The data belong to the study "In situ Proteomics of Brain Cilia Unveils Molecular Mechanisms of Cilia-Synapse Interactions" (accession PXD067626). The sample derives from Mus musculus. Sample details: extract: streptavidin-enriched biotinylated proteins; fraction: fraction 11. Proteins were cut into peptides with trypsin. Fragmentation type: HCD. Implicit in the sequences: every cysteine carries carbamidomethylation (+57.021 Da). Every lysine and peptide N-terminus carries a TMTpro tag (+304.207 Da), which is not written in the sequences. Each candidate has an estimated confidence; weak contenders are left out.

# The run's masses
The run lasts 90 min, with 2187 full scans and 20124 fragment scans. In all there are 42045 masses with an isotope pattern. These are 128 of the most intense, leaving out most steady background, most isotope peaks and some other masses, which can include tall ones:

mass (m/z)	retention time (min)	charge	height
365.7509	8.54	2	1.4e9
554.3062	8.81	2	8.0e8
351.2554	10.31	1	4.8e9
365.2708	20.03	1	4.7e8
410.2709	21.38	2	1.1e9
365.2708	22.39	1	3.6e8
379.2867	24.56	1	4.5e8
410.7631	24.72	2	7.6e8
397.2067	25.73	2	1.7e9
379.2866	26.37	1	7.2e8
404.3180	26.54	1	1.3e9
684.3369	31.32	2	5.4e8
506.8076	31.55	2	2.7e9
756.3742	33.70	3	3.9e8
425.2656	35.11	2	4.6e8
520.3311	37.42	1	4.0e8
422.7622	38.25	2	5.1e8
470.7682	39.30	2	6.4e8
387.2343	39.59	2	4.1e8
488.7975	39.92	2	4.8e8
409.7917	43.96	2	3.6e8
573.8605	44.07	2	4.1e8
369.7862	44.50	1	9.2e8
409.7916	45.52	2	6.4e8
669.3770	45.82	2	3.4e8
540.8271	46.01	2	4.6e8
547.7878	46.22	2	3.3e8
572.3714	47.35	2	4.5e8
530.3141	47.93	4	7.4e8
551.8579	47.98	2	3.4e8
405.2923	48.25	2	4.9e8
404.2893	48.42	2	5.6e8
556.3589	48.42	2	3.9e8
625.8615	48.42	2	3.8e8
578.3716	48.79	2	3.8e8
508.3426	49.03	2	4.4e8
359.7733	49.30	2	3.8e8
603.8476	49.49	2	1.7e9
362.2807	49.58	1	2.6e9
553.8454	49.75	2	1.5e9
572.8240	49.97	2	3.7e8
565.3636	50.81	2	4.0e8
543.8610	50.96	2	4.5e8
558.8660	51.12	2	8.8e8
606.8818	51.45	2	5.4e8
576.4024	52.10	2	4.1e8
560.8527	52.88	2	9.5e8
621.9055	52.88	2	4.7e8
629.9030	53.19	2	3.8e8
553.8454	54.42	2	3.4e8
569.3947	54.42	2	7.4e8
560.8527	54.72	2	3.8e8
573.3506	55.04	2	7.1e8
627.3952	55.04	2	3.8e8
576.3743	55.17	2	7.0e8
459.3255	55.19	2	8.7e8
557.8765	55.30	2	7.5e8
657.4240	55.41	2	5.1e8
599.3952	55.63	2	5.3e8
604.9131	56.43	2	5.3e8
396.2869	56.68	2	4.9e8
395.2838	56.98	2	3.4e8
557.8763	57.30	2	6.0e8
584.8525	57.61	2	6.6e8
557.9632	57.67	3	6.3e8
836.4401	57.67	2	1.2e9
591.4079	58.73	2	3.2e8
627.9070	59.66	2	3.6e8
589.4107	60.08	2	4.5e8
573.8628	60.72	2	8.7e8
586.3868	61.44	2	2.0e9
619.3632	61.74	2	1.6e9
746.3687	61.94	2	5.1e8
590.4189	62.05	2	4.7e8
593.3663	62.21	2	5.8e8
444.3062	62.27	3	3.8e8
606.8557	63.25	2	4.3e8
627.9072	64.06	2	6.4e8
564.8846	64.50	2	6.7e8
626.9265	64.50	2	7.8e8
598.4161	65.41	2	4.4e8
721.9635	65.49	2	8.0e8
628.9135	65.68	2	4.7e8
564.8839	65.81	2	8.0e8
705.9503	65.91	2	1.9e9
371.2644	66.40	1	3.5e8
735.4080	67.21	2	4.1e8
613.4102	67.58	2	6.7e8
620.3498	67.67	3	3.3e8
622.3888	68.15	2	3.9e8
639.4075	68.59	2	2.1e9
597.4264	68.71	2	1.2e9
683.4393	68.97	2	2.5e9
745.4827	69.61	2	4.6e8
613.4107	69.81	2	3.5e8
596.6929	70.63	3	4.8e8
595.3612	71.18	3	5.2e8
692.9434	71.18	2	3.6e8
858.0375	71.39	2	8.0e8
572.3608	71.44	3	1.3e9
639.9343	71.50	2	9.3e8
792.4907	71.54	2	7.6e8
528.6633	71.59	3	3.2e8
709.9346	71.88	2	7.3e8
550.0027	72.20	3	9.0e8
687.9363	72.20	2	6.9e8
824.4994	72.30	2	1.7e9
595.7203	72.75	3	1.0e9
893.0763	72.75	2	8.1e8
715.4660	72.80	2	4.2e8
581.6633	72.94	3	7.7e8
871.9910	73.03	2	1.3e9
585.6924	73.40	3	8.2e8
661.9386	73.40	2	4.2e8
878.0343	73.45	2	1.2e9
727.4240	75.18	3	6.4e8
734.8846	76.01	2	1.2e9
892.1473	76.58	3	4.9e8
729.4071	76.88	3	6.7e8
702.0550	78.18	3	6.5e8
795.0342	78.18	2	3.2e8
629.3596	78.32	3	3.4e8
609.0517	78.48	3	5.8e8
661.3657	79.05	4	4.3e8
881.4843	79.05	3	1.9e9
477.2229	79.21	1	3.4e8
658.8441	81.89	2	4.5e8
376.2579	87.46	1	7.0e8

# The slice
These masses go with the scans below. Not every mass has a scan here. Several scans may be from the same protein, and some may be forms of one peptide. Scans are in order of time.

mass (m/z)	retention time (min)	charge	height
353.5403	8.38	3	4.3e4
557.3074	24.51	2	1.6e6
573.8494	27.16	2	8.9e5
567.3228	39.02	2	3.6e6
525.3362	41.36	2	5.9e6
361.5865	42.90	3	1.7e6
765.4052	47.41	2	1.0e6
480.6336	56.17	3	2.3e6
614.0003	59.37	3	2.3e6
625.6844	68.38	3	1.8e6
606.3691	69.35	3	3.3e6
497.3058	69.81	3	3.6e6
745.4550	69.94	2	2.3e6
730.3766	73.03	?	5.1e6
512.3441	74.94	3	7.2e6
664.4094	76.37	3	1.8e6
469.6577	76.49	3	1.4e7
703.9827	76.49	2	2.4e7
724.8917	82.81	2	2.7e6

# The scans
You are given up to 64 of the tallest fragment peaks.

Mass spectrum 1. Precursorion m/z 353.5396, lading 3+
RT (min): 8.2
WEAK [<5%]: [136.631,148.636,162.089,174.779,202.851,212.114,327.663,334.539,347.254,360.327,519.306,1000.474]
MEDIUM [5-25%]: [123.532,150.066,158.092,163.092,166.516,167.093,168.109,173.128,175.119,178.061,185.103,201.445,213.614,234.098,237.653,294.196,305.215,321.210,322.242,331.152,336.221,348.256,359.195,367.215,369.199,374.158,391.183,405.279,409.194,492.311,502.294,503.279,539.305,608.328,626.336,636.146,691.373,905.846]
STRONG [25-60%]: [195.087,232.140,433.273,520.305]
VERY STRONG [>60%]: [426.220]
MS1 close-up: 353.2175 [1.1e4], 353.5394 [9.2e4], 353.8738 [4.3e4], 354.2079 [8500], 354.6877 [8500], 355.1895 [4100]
Interpreted peaks:
158.092 → y1-NH3
167.093 → GH-CO internal
175.119 → y1
185.103 → y3++
195.087 → GH internal
213.614 → y4++
232.140 → y2
305.215 → intact tag
369.199 → y3
405.279 → a1
409.194 → y4-NH3
426.220 → y4
433.273 → b1
492.311 → a2
502.294 → b2-H2O
503.279 → b2-NH3
520.305 → b2
539.305 → y5
608.328 → y6-H2O
626.336 → y6
Candidate sequences:
1. QSLGHGR (99%)
Source protein: Hornerin (HRNR, Q86YZ3, Homo sapiens), a common contaminant

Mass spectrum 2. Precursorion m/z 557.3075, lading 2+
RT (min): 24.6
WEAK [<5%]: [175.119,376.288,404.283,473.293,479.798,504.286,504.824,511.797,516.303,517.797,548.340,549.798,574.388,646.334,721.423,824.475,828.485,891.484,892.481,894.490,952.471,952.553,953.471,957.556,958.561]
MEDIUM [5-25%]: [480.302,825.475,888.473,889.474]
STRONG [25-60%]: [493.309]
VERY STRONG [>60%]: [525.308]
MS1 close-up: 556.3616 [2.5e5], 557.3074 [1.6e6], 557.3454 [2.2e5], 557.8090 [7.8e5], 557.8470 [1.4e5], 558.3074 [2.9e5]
Interpreted peaks:
175.119 → y1
376.288 → a1
404.283 → b1
525.308 → precursor-CH4SO++
574.388 → b3
646.334 → y6-CH4SO
721.423 → b4
Candidate sequences:
1. VLGM(ox)M(ox)AR (90%)
Source protein: CCR4-NOT transcription complex subunit 1 (Cnot1, Q6ZQ08)

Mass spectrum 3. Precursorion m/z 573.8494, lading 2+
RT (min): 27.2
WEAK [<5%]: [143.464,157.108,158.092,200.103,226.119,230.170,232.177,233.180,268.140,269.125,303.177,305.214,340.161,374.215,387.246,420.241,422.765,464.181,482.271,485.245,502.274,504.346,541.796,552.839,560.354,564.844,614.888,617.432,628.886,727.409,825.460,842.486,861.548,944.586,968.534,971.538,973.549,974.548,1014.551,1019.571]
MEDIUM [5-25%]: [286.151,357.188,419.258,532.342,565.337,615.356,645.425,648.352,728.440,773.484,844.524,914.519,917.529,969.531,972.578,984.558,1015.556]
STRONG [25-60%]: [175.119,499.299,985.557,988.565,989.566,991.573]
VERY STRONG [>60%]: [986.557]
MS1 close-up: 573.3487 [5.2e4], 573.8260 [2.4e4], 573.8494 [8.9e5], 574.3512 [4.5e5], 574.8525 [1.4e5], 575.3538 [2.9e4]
Interpreted peaks:
157.108 → y1-H2O
158.092 → y1-NH3
175.119 → y1
286.151 → y2-NH3
303.177 → y2
305.214 → intact tag
357.188 → y3-NH3
374.215 → y3
419.258 → b1
485.245 → y4-NH3
502.274 → y4
504.346 → a2
532.342 → b2
564.844 → precursor-H2O++
565.337 → precursor-NH3++
615.356 → y5
617.432 → a3
645.425 → b3
728.440 → y6
773.484 → b4
844.524 → b5
944.586 → a6
972.578 → b6
Candidate sequences:
1. NLIQAQR (99%)
Source protein: 6-phosphogluconate dehydrogenase, decarboxylating (Pgd, Q9DCD0)

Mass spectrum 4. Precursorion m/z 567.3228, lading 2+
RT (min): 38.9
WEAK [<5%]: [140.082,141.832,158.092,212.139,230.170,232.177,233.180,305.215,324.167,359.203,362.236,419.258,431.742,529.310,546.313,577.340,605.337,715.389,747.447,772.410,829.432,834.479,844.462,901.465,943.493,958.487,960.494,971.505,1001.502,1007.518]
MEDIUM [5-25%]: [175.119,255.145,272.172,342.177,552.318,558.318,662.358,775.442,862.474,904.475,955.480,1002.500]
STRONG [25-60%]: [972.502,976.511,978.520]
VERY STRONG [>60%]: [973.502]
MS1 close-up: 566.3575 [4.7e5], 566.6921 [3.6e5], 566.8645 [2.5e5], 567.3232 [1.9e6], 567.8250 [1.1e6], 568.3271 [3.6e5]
Interpreted peaks:
158.092 → y1-NH3
175.119 → y1
255.145 → y2-NH3
272.172 → y2
305.215 → intact tag
342.177 → y3-NH3
359.203 → y3
362.236 → b1
419.258 → b2
529.310 → y5
558.318 → precursor-H2O++
577.340 → a3
605.337 → b3
662.358 → b4
715.389 → y6
747.447 → a5
772.410 → y7
775.442 → b5
834.479 → a6
844.462 → b6-H2O
862.474 → b6
Candidate sequences:
1. GGWGISPR (99%)
Source protein: Serine/threonine-protein phosphatase 2A catalytic subunit beta isoform (Ppp2cb, P62715) (or a close relative)

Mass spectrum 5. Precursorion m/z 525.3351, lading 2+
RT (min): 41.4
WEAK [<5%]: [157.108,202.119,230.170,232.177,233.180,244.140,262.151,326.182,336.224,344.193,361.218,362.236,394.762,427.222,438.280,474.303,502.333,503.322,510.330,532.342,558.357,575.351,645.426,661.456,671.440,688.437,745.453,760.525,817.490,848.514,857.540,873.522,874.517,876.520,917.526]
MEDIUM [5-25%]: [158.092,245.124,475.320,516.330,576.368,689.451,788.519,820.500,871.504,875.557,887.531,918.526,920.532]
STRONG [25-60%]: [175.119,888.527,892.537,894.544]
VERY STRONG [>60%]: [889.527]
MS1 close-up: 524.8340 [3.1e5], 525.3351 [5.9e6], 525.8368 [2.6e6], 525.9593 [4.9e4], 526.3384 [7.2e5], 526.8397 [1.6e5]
Interpreted peaks:
157.108 → y1-H2O
158.092 → y1-NH3
175.119 → y1
244.140 → y2-H2O
245.124 → y2-NH3
262.151 → y2
344.193 → y3-NH3
361.218 → y3
362.236 → b1
474.303 → y4
475.320 → b2
516.330 → precursor-H2O++
558.357 → b3-H2O
575.351 → y5
576.368 → b3
661.456 → a4
671.440 → b4-H2O
688.437 → y6
689.451 → b4
760.525 → a5
788.519 → b5
857.540 → b6-H2O
875.557 → b6
Candidate sequences:
1. GLTLVSR (99%)
Source protein: Serine/threonine-protein phosphatase 2A catalytic subunit beta isoform (Ppp2cb, P62715) (or a close relative)

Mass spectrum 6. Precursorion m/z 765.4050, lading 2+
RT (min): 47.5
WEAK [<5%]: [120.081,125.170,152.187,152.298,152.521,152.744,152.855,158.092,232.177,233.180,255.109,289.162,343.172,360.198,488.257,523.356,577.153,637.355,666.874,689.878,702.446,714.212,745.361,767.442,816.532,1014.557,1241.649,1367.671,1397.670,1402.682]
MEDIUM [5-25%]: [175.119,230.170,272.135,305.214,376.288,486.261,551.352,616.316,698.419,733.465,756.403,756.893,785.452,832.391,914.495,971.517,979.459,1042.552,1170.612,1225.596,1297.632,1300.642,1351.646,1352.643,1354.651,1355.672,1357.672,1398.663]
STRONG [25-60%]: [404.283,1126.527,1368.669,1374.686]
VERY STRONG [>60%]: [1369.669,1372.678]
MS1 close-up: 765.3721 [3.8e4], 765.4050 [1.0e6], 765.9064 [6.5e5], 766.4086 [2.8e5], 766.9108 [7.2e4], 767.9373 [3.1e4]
Interpreted peaks:
120.081 → imm F
158.092 → y1-NH3
175.119 → y1
272.135 → y2-NH3
289.162 → y2
305.214 → intact tag
343.172 → y3-NH3
360.198 → y3
376.288 → a1
404.283 → b1
488.257 → y4
523.356 → a2
551.352 → b2
616.316 → y6
698.419 → b3
745.361 → y7
756.403 → precursor-H2O++
756.893 → precursor-NH3++
767.442 → b4-H2O
785.452 → b4
832.391 → y8
914.495 → b5
971.517 → b6
979.459 → y9
1014.557 → a7
1042.552 → b7
1126.527 → y10
1170.612 → b8
1241.649 → b9
Candidate sequences:
1. VFFSEGAQANR (99%)
Source protein: Methylcrotonoyl-CoA carboxylase subunit alpha, mitochondrial (Mccc1, Q99MR8)

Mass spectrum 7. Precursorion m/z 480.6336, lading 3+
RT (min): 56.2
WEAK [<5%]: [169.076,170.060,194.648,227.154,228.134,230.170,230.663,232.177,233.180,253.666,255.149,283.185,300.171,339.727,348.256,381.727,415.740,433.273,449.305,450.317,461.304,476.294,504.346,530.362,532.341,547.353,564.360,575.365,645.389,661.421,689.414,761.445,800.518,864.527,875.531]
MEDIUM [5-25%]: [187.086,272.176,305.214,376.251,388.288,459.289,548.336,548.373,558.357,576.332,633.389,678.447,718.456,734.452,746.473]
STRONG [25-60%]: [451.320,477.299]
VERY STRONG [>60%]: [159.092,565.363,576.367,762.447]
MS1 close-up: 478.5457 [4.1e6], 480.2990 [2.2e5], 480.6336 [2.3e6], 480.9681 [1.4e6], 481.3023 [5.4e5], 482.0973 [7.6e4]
Interpreted peaks:
159.092 → imm W
228.134 → IN internal
272.176 → WI-CO internal
283.185 → y2++
300.171 → WI internal
305.214 → intact tag
339.727 → y3++
348.256 → a1
376.251 → b1
449.305 → a2
451.320 → y1
459.289 → b2-H2O
477.299 → b2
547.353 → y2-H2O
548.336 → y2-NH3
548.373 → a3
558.357 → b3-H2O
565.363 → y2
576.367 → b3
661.421 → y3-NH3
678.447 → y3
734.452 → a4
762.447 → b4
864.527 → y4
875.531 → b5
Candidate sequences:
1. ATVWINK (99%)
Source protein: N-acylneuraminate-9-phosphatase (Nanp, Q9CPT3)

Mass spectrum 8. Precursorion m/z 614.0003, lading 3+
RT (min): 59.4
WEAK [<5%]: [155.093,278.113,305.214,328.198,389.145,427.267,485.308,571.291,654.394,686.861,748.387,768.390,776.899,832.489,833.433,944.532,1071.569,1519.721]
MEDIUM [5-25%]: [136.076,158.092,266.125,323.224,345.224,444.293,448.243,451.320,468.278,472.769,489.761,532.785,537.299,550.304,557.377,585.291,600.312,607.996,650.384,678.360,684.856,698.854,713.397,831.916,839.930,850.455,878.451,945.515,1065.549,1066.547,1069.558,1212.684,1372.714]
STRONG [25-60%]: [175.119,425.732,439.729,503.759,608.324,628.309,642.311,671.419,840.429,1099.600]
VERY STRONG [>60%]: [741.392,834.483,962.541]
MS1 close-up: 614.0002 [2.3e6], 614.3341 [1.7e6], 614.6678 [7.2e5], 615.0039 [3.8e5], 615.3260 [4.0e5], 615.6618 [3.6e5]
Interpreted peaks:
136.076 → imm Y
158.092 → y1-NH3
175.119 → y1
266.125 → HQ internal
278.113 → YN internal
305.214 → intact tag
328.198 → y3-NH3
345.224 → y3
427.267 → y4-NH3
439.729 → b4++
444.293 → y4
468.278 → b1
503.759 → b5++
550.304 → y9++
557.377 → y5
585.291 → b6++
600.312 → a2
607.996 → precursor-H2O+++
608.324 → precursor-NH3+++
628.309 → b2
642.311 → b7++
654.394 → y6-NH3
671.419 → y6
686.861 → y11++
698.854 → b8++
713.397 → a3
741.392 → b3
748.387 → b9++
768.390 → b10-NH3++
776.899 → b10++
833.433 → b11++
834.483 → y7
850.455 → a4
878.451 → b4
945.515 → y8-NH3
962.541 → y8
1099.600 → y9
1212.684 → y10
1372.714 → y11
Candidate sequences:
1. YCLHQYNIVGLR (99%)
Source protein: Methylcrotonoyl-CoA carboxylase subunit alpha, mitochondrial (Mccc1, Q99MR8)

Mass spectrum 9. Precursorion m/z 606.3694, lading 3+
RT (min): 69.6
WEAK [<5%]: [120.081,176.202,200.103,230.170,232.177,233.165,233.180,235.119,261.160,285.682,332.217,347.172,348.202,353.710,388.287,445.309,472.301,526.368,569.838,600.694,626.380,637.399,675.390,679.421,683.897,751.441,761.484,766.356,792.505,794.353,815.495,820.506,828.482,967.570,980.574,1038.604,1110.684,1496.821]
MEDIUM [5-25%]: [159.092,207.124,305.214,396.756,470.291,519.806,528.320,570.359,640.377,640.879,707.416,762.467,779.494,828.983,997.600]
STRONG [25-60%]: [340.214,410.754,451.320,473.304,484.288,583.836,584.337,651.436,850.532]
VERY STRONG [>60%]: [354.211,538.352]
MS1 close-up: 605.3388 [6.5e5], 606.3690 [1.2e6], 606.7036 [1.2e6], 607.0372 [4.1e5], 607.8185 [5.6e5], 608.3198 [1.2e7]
Interpreted peaks:
120.081 → imm F
200.103 → AQ internal
207.124 → PH-CO internal
233.165 → LF-CO internal
235.119 → PH internal
261.160 → LF internal
305.214 → intact tag
347.172 → FAQ internal
348.202 → PHL internal
354.211 → b4++
410.754 → b5++
445.309 → a2
451.320 → y1
473.304 → b2
484.288 → b6++
519.806 → b7++
538.352 → y2
570.359 → b3
583.836 → b8++
584.337 → b8++ 13C
600.694 → precursor-NH3+++
640.377 → b9++
640.879 → b9++ 13C
651.436 → y3
679.421 → a4
683.897 → b10++
707.416 → b4
761.484 → y4-H2O
762.467 → y4-NH3
779.494 → y4
792.505 → a5
820.506 → b5
850.532 → y5
967.570 → b6
980.574 → y6-NH3
997.600 → y6
1038.604 → b7
1110.684 → y7
Candidate sequences:
1. PAPHLFAQLSK (99%)
Source protein: CCR4-NOT transcription complex subunit 1 (Cnot1, Q6ZQ08)

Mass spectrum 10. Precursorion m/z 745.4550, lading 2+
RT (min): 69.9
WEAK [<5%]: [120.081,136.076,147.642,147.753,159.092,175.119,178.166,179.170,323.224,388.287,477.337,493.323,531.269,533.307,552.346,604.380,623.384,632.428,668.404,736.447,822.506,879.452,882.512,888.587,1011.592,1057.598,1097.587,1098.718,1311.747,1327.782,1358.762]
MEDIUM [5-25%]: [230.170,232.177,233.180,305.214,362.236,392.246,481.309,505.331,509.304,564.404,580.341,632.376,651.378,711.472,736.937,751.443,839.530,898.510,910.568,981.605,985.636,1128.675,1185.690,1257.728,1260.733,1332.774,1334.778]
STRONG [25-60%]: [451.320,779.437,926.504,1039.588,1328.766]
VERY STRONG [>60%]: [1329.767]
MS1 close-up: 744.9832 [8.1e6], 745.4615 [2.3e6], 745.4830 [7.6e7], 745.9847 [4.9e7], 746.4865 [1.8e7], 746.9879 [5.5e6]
Interpreted peaks:
120.081 → imm F
305.214 → intact tag
362.236 → b1
451.320 → y1
481.309 → a2
509.304 → b2
552.346 → a3
564.404 → y2
580.341 → b3
623.384 → a4
651.378 → b4
711.472 → y3
736.447 → precursor-H2O++
736.937 → precursor-NH3++
751.443 → a5
779.437 → b5
822.506 → y4-NH3
839.530 → y4
898.510 → a6
910.568 → y5
926.504 → b6
981.605 → y6
1011.592 → a7
1039.588 → b7
1128.675 → y7
Candidate sequences:
1. GFAAQFIK (99%)
Source protein: CCR4-NOT transcription complex subunit 1 (Cnot1, Q6ZQ08)

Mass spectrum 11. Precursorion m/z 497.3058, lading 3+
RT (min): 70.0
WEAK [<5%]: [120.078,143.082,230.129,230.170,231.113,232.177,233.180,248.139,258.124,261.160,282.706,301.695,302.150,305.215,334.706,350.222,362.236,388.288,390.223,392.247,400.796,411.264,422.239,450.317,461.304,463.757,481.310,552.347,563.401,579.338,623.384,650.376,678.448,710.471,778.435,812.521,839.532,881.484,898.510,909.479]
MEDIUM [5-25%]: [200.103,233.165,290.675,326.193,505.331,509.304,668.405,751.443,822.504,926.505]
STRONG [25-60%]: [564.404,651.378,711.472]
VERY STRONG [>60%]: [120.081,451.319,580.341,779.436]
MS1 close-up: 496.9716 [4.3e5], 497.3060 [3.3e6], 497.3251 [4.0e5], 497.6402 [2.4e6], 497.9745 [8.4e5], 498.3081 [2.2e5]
The same neutral mass as scan 10, in a different charge state and at about the same time. The peaks in common include that scan's b3, b4, b5, b6, y1, y2, y3 and y4.
Interpreted peaks:
120.081 → imm F
143.082 → AA internal
200.103 → AQ internal
233.165 → FI-CO internal
261.160 → FI internal
282.706 → y2++
305.215 → intact tag
362.236 → b1
451.319 → y1
481.310 → a2
509.304 → b2
552.347 → a3
564.404 → y2
580.341 → b3
623.384 → a4
651.378 → b4
711.472 → y3
751.443 → a5
779.436 → b5
822.504 → y4-NH3
839.532 → y4
898.510 → a6
909.479 → b6-NH3
926.505 → b6
Candidate sequences:
1. GFAAQFIK (99%)
Source protein: CCR4-NOT transcription complex subunit 1 (Cnot1, Q6ZQ08)

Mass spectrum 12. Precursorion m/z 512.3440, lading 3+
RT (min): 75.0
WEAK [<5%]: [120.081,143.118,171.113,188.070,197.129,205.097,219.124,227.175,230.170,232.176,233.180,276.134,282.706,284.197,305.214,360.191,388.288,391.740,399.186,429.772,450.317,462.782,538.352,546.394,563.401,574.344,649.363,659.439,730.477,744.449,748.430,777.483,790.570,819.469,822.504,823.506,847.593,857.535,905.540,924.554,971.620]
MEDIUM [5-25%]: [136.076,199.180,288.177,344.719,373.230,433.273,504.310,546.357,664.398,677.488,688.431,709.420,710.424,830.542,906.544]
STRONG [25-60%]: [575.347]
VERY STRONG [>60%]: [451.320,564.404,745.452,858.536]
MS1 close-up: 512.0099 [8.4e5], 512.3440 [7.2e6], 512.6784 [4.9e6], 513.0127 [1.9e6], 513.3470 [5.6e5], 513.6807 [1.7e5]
Interpreted peaks:
143.118 → LG-CO internal
171.113 → LG internal
199.180 → LI-CO internal
227.175 → LI internal
282.706 → y2++
284.197 → LGL internal
305.214 → intact tag
433.273 → b1
451.320 → y1
504.310 → b2
546.394 → y2-H2O
564.404 → y2
575.347 → b3
677.488 → y3
688.431 → b4
745.452 → b5
790.570 → y4
830.542 → a6
847.593 → y5
858.536 → b6
971.620 → b7
Candidate sequences:
1. QAALGLILK (99%)
Source protein: Methylcrotonoyl-CoA carboxylase subunit alpha, mitochondrial (Mccc1, Q99MR8)

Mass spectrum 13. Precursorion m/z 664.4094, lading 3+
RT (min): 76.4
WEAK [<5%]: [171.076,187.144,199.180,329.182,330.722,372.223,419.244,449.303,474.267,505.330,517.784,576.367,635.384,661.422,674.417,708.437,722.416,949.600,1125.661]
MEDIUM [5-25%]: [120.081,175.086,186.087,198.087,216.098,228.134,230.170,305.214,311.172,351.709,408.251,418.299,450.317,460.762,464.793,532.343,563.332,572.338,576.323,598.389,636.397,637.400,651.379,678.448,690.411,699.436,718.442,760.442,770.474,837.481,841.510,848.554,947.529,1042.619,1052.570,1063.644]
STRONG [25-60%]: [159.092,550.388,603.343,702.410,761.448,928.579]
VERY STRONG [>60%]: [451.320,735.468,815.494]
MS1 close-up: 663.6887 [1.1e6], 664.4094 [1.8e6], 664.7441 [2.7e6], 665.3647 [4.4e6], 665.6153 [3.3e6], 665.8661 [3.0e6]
Interpreted peaks:
186.087 → GQ internal
198.087 → NT-H2O internal
216.098 → NT internal
228.134 → IN internal
305.214 → intact tag
311.172 → INT-H2O internal
329.182 → INT internal
451.320 → y1
550.388 → y2
603.343 → b3
661.422 → y3-NH3
674.417 → a4
678.448 → y3
702.410 → b4
718.442 → y4-NH3
735.468 → y4
815.494 → b5
848.554 → y5
928.579 → b6
949.600 → y6
1042.619 → b7
1063.644 → y7
1125.661 → b8-H2O
Candidate sequences:
1. PSNVLINTLGQVK (99%)
Source protein: Dual specificity mitogen-activated protein kinase kinase 6 (Map2k6, P70236)

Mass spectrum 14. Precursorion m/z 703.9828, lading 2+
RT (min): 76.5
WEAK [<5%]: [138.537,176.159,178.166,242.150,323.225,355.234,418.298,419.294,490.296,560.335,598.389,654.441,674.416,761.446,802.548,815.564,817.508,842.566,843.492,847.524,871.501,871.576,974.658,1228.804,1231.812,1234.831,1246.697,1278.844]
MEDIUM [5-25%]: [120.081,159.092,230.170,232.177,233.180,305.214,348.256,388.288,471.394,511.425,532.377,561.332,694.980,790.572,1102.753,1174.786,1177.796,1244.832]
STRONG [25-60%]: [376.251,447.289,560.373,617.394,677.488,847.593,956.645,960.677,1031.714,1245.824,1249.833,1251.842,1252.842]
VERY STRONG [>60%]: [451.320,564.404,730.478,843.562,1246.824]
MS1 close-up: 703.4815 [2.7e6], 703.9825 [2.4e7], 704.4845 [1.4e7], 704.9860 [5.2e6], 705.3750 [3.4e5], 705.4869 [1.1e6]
Against scan 12, the neutral mass is about 128.06 Da lighter. Shared peaks include that scan's y1, y2, y3, y4 and y5. Shifted by that mass: that scan's b2 to 376.251 (b1 here), b3 to 447.289 (b2 here), b4 to 560.373 (b3 here), b5 to 617.394 (b4 here), b6 to 730.478 (b5 here).
Interpreted peaks:
242.150 → ALG internal
305.214 → intact tag
348.256 → a1
355.234 → ALGL internal
376.251 → b1
419.294 → a2
447.289 → b2
451.320 → y1
532.377 → a3
560.373 → b3
564.404 → y2
617.394 → b4
677.488 → y3
694.980 → precursor-H2O++
730.478 → b5
790.572 → y4
815.564 → a6
843.562 → b6
847.593 → y5
956.645 → b7
960.677 → y6
1031.714 → y7
Candidate sequences:
1. AALGLILK (99%)
Source protein: Methylcrotonoyl-CoA carboxylase subunit alpha, mitochondrial (Mccc1, Q99MR8)

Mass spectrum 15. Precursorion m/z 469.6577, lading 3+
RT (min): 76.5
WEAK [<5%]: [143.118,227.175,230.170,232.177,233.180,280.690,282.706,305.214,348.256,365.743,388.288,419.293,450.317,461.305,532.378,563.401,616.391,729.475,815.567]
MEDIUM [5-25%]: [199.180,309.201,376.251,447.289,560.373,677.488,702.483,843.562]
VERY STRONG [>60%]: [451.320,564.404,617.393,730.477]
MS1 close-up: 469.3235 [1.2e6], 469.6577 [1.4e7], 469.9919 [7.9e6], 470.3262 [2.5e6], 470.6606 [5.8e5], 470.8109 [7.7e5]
Same neutral mass as scan 14, at another charge and at about the same time. Recurring here: that scan's b2, b3, b4, b5, b6, y1, y2 and y3.
Interpreted peaks:
199.180 → LI-CO internal
227.175 → LI internal
282.706 → y2++
305.214 → intact tag
348.256 → a1
376.251 → b1
419.293 → a2
447.289 → b2
451.320 → y1
532.378 → a3
560.373 → b3
564.404 → y2
617.393 → b4
677.488 → y3
702.483 → a5
730.477 → b5
815.567 → a6
843.562 → b6
Candidate sequences:
1. AALGLILK (99%)
Source protein: Methylcrotonoyl-CoA carboxylase subunit alpha, mitochondrial (Mccc1, Q99MR8)

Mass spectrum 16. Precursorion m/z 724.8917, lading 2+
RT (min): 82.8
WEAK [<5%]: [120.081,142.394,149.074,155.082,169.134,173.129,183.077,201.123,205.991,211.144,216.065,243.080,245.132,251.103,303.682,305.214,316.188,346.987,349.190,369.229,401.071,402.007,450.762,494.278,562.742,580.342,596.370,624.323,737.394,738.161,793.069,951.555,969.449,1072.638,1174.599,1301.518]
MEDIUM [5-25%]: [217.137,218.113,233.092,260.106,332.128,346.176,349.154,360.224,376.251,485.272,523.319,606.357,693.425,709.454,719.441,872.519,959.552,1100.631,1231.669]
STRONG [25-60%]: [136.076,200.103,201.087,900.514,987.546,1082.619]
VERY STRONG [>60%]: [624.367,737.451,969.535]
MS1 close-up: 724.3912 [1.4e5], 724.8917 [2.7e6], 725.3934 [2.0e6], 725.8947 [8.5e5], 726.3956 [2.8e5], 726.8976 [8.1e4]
Interpreted peaks:
120.081 → imm F
136.076 → imm Y
173.129 → SL-CO internal
200.103 → y2-H2O
201.087 → y2-NH3
201.123 → SL internal
217.137 → LM-CO internal
218.113 → y2
233.092 → YS-H2O internal
245.132 → LM internal
251.103 → YS internal
260.106 → MQ internal
305.214 → intact tag
332.128 → y3-NH3
349.154 → y3
376.251 → b1
523.319 → b2
596.370 → a3
606.357 → b3-H2O
624.367 → b3
709.454 → a4
719.441 → b4-H2O
737.451 → b4
872.519 → a5
900.514 → b5
959.552 → a6
969.535 → b6-H2O
987.546 → b6
1072.638 → a7
1082.619 → b7-H2O
1100.631 → b7
1231.669 → b8
Candidate sequences:
1. AFTLYSLMQA (99%)
Source protein: Immediate early response 3-interacting protein 1 (Ier3ip1, Q9CR20)

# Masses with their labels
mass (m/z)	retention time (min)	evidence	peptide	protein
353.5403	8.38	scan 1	QSLGHGR	HRNR of Homo sapiens, a contaminant
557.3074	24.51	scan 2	VLGM(ox)M(ox)AR	Cnot1
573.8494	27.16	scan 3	NLIQAQR	Pgd
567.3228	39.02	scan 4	GGWGISPR	Ppp2cb (or a close relative)
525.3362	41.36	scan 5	GLTLVSR	Ppp2cb (or a close relative)
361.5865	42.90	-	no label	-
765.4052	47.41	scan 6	VFFSEGAQANR	Mccc1
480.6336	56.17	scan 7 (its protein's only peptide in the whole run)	ATVWINK	Nanp (rests on one peptide)
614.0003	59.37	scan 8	YCLHQYNIVGLR	Mccc1
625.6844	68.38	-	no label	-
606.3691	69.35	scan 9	PAPHLFAQLSK	Cnot1
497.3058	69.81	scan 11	GFAAQFIK	Cnot1
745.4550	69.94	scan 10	GFAAQFIK	Cnot1
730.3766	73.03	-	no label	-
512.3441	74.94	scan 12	QAALGLILK	Mccc1
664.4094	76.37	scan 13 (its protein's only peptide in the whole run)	PSNVLINTLGQVK	Map2k6 (rests on one peptide)
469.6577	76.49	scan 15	AALGLILK	Mccc1
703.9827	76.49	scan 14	AALGLILK	Mccc1
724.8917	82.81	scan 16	AFTLYSLMQA	Ier3ip1

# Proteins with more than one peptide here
- Scans 2, 9, 10 and 11: 3 peptides of CCR4-NOT transcription complex subunit 1 (Cnot1, Q6ZQ08). These scans cover residues 107-117, 143-150 and 293-299 of its 2375 residues.
- Scans 4 and 5: 2 peptides of Serine/threonine-protein phosphatase 2A catalytic subunit beta isoform (Ppp2cb, P62715). These scans cover residues 207-214 and 233-239 of its 309 residues. Each could also come from a close relative.
- Scans 6, 8, 12, 14 and 15: 4 peptides of Methylcrotonoyl-CoA carboxylase subunit alpha, mitochondrial (Mccc1, Q99MR8). These scans cover residues 449-460, 506-514 and 693-703 of its 717 residues.